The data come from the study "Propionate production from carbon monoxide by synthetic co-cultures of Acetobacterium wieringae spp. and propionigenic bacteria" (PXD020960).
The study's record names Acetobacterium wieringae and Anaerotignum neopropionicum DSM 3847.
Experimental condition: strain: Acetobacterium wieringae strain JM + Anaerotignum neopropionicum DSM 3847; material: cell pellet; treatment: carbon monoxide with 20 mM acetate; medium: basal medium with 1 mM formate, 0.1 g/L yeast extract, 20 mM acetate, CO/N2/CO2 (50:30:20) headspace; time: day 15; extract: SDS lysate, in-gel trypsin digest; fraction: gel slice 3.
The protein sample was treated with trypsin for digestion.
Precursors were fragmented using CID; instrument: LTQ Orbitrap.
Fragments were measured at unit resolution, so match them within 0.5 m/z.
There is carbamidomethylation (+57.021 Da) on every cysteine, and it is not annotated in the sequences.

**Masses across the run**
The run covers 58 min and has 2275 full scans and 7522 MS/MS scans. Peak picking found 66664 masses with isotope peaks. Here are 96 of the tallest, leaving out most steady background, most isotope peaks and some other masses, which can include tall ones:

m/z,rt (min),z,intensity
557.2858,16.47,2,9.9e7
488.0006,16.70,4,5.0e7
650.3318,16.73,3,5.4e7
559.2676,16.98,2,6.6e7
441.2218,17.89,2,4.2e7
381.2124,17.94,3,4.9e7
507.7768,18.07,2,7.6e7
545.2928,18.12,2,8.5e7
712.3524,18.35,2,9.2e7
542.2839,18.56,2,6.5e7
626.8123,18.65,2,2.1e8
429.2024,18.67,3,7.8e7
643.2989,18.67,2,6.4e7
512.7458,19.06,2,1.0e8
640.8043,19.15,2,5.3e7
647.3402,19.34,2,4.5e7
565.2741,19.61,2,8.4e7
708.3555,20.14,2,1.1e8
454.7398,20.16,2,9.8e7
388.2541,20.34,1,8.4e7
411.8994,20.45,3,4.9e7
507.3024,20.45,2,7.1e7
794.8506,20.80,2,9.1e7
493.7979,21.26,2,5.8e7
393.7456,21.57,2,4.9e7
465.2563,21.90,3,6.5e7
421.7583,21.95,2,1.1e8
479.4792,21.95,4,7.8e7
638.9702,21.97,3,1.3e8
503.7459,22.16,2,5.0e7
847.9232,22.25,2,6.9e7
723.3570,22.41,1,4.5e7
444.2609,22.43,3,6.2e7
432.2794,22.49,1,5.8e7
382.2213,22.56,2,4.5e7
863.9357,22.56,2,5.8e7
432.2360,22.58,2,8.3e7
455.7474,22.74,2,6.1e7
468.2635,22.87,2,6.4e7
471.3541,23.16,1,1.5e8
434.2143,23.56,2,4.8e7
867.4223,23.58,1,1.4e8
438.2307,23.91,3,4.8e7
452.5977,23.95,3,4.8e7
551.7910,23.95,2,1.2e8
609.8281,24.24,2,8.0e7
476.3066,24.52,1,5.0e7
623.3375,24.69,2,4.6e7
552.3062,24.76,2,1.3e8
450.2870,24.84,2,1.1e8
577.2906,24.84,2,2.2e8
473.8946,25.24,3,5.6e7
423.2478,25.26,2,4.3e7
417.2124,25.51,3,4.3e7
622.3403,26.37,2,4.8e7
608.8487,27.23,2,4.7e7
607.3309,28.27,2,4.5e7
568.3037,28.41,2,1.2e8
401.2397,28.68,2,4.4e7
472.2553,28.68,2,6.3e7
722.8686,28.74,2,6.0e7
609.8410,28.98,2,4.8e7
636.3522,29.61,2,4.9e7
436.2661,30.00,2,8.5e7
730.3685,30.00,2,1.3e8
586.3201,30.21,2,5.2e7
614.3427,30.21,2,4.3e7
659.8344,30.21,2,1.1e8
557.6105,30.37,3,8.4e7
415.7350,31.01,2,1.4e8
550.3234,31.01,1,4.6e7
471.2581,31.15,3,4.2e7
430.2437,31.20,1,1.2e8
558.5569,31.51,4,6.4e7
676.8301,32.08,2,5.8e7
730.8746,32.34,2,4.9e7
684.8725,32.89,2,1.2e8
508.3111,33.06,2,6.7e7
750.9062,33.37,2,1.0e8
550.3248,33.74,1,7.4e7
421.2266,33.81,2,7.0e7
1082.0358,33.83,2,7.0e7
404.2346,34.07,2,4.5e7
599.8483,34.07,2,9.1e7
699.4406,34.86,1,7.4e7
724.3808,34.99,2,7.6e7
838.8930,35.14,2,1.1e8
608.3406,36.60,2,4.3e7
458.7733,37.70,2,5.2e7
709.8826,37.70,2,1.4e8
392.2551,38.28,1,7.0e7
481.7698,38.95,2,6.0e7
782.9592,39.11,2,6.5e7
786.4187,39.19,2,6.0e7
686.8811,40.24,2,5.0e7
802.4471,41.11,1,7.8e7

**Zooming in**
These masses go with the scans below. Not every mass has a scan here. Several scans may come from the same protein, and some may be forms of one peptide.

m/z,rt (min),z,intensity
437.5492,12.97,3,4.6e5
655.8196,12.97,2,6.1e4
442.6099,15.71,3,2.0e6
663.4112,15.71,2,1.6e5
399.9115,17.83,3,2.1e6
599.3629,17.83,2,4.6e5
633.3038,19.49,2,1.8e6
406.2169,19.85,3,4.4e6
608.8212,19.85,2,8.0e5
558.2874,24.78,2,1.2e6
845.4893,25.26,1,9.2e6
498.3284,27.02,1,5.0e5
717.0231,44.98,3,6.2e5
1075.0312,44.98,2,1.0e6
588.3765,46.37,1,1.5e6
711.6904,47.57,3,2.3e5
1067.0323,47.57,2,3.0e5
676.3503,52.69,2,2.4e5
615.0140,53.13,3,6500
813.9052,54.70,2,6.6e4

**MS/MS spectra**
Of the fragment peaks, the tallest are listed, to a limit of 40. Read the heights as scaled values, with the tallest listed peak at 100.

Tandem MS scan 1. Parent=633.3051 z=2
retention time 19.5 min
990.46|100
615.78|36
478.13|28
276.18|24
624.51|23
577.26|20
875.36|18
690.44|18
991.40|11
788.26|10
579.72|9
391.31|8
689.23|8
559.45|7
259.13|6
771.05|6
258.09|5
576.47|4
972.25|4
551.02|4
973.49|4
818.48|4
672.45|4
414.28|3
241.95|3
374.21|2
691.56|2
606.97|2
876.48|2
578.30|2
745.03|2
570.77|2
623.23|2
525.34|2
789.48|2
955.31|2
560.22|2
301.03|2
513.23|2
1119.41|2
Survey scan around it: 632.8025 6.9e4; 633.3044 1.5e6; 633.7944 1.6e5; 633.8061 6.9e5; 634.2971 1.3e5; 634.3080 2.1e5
Interpreted peaks: y4 = 478.13, y5 = 577.26, y6 = 690.44, y7 = 818.48, y9 = 990.46, b5 = 576.47, b6 = 689.23, b7 = 788.26, b10 = 1119.41, y2 or b2 = 276.18, y3 or b3 = 391.31, y8 or b8 = 875.36, parent-H2O++ = 624.51, y5 isotope = 578.30, y6 isotope = 691.56, y9 isotope = 991.40
Peptide: FQDGQIVSDEK
Assignment confidence: 99%

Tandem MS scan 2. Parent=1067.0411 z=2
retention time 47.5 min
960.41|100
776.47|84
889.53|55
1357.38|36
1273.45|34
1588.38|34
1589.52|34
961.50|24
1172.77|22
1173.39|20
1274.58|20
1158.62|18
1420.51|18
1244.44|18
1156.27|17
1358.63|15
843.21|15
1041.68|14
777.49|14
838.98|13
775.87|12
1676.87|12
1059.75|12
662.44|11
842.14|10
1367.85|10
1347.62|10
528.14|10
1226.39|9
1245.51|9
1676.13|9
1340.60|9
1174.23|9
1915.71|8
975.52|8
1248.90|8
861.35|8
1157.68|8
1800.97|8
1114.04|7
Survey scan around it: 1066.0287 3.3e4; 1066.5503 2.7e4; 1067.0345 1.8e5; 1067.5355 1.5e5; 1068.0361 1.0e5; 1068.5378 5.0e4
Interpreted peaks: y6 = 662.44, y7 = 776.47, y8 = 889.53, y9 = 960.41, y10 = 1059.75, y11 = 1158.62, y12 = 1273.45, y13 = 1420.51, y15 = 1588.38, b9 = 975.52, b11 = 1173.39, b12 = 1244.44, b13 = 1357.38, b17 = 1800.97, b18 = 1915.71, b5-NH3 = 528.14, b8-H2O = 842.14, b8-NH3 = 843.21, b11-NH3 = 1156.27, b12-H2O = 1226.39, b13-NH3 = 1340.60, y7 isotope = 777.49, y9 isotope = 961.50, b11 isotope = 1174.23, b12 isotope = 1245.51, y12 isotope = 1274.58, y15 isotope = 1589.52
Peptide: LMADNPAFDVVAINDLTDAK
Assignment confidence: 90%

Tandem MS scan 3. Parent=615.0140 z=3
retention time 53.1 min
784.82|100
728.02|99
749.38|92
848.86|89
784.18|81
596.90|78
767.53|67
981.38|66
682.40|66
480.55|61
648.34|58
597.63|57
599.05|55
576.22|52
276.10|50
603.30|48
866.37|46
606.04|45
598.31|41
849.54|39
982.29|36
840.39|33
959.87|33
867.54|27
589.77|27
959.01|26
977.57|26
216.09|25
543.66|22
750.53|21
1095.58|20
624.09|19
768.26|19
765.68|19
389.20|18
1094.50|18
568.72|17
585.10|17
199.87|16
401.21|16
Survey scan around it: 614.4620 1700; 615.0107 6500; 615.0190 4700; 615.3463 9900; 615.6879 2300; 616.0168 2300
Interpreted peaks: y2 = 276.10, y3 = 389.20, y5 = 648.34, y6 = 749.38, y8 = 977.57, b8 = 767.53, b9 = 866.37, b10 = 981.38, b11 = 1094.50, b12++ = 598.31, b14++ = 728.02, b15++ = 784.82, b16++ = 848.86, y14-H2O++ = 765.68, b12-H2O++ or b12-NH3++ = 589.77, y6 isotope = 750.53, b9 isotope = 867.54, b10 isotope = 982.29
Peptide: VPVITGSLVDLTCVLEK
Assignment confidence: 90%

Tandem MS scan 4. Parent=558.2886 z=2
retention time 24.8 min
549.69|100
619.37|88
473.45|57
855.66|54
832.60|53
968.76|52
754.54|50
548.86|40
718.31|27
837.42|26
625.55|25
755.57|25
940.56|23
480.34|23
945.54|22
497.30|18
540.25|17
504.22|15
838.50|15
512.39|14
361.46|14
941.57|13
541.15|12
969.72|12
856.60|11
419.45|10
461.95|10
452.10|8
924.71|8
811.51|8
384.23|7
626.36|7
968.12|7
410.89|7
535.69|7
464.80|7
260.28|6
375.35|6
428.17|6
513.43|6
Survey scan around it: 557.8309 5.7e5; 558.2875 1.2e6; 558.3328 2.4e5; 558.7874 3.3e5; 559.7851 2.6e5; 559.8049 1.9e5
Interpreted peaks: y3 = 375.35, y4 = 504.22, y5 = 619.37, y6 = 718.31, y7 = 832.60, y8 = 945.54, y8++ = 473.45, b5 = 497.30, b5-NH3 = 480.34, parent-H2O++ = 549.69
Peptide: GIINVDEAER
Assignment confidence: 99%

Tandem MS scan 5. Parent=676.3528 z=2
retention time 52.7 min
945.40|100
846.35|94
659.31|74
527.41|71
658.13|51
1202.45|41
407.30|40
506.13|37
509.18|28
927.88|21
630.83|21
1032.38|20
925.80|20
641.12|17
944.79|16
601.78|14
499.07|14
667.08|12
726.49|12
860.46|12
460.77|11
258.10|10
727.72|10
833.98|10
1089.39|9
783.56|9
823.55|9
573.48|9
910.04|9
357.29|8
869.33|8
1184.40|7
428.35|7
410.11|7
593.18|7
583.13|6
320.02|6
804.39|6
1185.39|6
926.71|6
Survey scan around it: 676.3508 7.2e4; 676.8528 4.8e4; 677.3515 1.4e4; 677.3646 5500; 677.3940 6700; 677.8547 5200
Interpreted peaks: y3 = 320.02, y5 = 506.13, b8 = 846.35, b9 = 945.40, b10 = 1032.38, b11 = 1089.39, b12 = 1202.45, b6-H2O = 658.13, b12-H2O = 1184.40, parent-H2O++ = 667.08, b12-H2O isotope = 1185.39
Peptide: VLNDSFGLVSGLM
Assignment confidence: 99%

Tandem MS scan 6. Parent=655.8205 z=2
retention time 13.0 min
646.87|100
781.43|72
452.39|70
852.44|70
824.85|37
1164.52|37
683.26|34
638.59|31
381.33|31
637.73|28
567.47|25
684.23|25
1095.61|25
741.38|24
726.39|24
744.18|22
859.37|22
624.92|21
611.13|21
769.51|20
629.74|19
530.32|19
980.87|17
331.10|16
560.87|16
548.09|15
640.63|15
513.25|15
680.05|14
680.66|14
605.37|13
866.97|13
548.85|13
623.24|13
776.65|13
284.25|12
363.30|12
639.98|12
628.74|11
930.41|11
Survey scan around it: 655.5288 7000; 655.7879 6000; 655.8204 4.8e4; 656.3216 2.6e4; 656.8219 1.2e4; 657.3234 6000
Interpreted peaks: y2 = 284.25, y3 = 381.33, y4 = 452.39, y5 = 567.47, y7 = 781.43, y8 = 852.44, y10 = 1095.61, y11++ = 605.37, b3 = 331.10, b5 = 530.32, b8 = 859.37, b9 = 930.41, b11 = 1164.52, y3-H2O = 363.30, b5-NH3 = 513.25, b7-H2O = 726.39, parent-H2O++ = 646.87
Peptide: TNDQATLDAPHK
Assignment confidence: 99%

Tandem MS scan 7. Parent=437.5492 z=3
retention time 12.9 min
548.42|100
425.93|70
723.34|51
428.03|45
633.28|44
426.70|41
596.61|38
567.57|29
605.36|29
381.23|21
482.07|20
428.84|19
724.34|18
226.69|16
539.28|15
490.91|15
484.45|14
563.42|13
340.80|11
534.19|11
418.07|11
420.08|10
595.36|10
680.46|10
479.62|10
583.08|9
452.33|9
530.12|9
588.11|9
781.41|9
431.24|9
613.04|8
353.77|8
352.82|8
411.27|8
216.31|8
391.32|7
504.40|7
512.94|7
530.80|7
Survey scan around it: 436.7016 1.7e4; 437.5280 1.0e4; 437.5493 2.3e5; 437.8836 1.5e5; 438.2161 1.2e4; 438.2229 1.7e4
Same neutral mass as scan 6, at another charge and at about the same time. Shared peaks include scan 6's b5, y3, y4, y5, y7 and y11++.
Interpreted peaks: y3 = 381.23, y4 = 452.33, y4++ = 226.69, y5 = 567.57, y6 = 680.46, y6++ = 340.80, y7 = 781.41, y7++ = 391.32, y9++ = 490.91, y10++ = 548.42, y11++ = 605.36, b2 = 216.31, b5 = 530.12, b11++ = 583.08
Peptide: TNDQATLDAPHK
Assignment confidence: 99%

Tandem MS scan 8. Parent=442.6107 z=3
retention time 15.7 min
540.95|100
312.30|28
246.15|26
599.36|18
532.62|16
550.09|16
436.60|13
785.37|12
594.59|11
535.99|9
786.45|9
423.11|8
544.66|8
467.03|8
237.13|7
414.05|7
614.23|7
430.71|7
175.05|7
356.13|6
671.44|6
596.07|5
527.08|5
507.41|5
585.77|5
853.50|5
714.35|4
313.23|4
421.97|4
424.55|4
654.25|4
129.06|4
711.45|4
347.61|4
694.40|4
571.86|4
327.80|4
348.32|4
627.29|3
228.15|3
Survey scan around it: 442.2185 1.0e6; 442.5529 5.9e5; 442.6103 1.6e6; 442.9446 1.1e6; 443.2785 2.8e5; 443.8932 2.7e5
Interpreted peaks: y2 = 246.15, y7 = 714.35, y8 = 785.37, y11++ = 550.09, y12++ = 599.36, b11++ = 540.95, y1-H2O = 129.06
Peptide: KVIISAPAKGDVK
Assignment confidence: 99%

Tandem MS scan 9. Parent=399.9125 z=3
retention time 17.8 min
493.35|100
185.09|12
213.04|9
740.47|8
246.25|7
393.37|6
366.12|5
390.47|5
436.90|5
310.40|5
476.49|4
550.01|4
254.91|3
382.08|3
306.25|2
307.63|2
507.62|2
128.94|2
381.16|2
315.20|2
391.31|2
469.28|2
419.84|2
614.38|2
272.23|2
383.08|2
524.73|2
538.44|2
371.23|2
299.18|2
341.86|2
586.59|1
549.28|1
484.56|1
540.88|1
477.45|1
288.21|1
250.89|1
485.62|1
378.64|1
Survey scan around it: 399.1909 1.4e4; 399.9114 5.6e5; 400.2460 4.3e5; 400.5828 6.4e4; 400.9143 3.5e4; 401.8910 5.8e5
Interpreted peaks: y2 = 246.25, y8++ = 393.37, y9++ = 436.90, y10++ = 493.35, y11++ = 550.01, b2 = 213.04, a2 = 185.09
Peptide: VIISAPAKGDVK
Assignment confidence: 99%

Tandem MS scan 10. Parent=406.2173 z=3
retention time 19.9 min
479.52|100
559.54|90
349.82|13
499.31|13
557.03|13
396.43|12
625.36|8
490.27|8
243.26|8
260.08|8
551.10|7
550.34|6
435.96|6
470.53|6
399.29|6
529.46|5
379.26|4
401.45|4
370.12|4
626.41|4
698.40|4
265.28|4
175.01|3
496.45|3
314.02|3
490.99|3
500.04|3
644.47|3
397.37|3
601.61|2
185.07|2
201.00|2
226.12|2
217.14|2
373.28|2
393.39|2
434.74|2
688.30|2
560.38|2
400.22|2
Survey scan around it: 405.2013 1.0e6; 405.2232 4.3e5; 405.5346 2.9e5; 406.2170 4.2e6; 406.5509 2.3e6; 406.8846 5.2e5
Interpreted peaks: y4 = 529.46, y5 = 644.47, y6++ = 379.26, y7++ = 435.96, y8++ = 479.52, y9++ = 559.54, b2 = 260.08, b6 = 688.30
Peptide: VCSLLDKPER
Assignment confidence: 99%

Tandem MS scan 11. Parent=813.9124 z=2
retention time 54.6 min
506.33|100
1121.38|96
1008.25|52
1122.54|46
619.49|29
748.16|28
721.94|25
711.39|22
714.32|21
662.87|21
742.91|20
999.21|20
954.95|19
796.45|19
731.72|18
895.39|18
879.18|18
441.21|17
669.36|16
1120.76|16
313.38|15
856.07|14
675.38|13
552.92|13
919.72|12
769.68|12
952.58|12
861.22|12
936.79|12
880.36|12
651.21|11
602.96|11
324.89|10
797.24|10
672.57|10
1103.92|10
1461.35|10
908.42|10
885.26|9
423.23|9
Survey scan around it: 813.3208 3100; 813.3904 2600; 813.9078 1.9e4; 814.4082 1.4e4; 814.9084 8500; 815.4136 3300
Interpreted peaks: y4 = 506.33, y6 = 748.16, y7 = 895.39, y8 = 952.58, b6 = 675.38, b8 = 879.18, b9 = 1008.25, b10 = 1121.38, b7-H2O = 714.32, b8-H2O = 861.22, b8 isotope = 880.36, b10 isotope = 1122.54
Peptide: VIADYIGFEIPNEF
Assignment confidence: 90%

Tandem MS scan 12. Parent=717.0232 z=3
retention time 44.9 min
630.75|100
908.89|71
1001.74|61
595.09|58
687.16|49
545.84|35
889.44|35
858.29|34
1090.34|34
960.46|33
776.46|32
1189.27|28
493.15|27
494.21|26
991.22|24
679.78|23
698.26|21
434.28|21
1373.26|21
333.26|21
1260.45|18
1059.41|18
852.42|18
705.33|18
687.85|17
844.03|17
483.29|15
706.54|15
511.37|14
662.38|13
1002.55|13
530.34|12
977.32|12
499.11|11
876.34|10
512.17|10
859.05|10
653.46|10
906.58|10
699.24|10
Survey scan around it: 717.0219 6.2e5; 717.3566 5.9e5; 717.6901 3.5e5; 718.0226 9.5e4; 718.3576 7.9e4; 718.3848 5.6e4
Relative to scan 2, the neutral mass is about 15.98 Da heavier. Shared peaks include scan 2's y6, y7, y8, y9 and y10. Moved by the same mass: that scan's b9 to 991.22, b11 to 1189.27, b12 to 1260.45.
Interpreted peaks: y3 = 333.26, y4 = 434.28, y6 = 662.38, y7 = 776.46, y8 = 889.44, y9 = 960.46, y10 = 1059.41, y10++ = 530.34, y16++ = 852.42, b8 = 876.34, b9 = 991.22, b10 = 1090.34, b10++ = 545.84, b11 = 1189.27, b11++ = 595.09, b12 = 1260.45, b12++ = 630.75, b13++ = 687.16, b16++ = 858.29, b17++ = 908.89, b19++ = 1001.74
Peptide: LM(+15.99)ADNPAFDVVAINDLTDAK
Assignment confidence: 99%

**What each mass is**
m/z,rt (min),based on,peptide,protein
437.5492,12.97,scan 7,TNDQATLDAPHK,gap
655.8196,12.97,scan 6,TNDQATLDAPHK,gap
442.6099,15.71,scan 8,KVIISAPAKGDVK,gap
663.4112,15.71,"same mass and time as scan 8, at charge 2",KVIISAPAKGDVK,gap
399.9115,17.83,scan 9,VIISAPAKGDVK,gap
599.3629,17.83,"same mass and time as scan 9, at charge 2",VIISAPAKGDVK,gap
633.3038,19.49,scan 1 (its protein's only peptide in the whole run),FQDGQIVSDEK,Macrolide export ATP-binding/permease protein MacB (A0A136WEC5) (rests on one peptide)
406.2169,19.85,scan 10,VCSLLDKPER,hpt
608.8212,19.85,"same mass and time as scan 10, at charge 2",VCSLLDKPER,hpt
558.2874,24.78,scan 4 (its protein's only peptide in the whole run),GIINVDEAER,UDP-N-acetylglucosamine 2-epimerase (non-hydrolyzing) (A0A136WI97) (rests on one peptide)
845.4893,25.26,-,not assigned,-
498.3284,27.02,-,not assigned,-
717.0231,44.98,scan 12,LM(+15.99)ADNPAFDVVAINDLTDAK,gap
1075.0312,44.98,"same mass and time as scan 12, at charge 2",LM(+15.99)ADNPAFDVVAINDLTDAK,gap
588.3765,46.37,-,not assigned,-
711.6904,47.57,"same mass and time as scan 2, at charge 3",LMADNPAFDVVAINDLTDAK,gap
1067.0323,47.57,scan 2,LMADNPAFDVVAINDLTDAK,gap
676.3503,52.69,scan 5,VLNDSFGLVSGLM,gap
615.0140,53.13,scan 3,VPVITGSLVDLTCVLEK,gap
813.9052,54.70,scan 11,VIADYIGFEIPNEF,hpt

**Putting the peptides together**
- Scans 2, 3, 5, 6, 7, 8, 9 and 12: 6 peptides of Glyceraldehyde-3-phosphate dehydrogenase (gap, A0A5D0WNV3, Acetobacterium wieringae). These scans cover residues 20-39, 117-129, 163-175, 182-193 and 234-250 of its 334 residues.
- Scans 10 and 11: 2 peptides of Hypoxanthine phosphoribosyltransferase (hpt, A0A5D0WL32, Acetobacterium wieringae). These scans cover residues 124-133 and 138-151 of its 178 residues.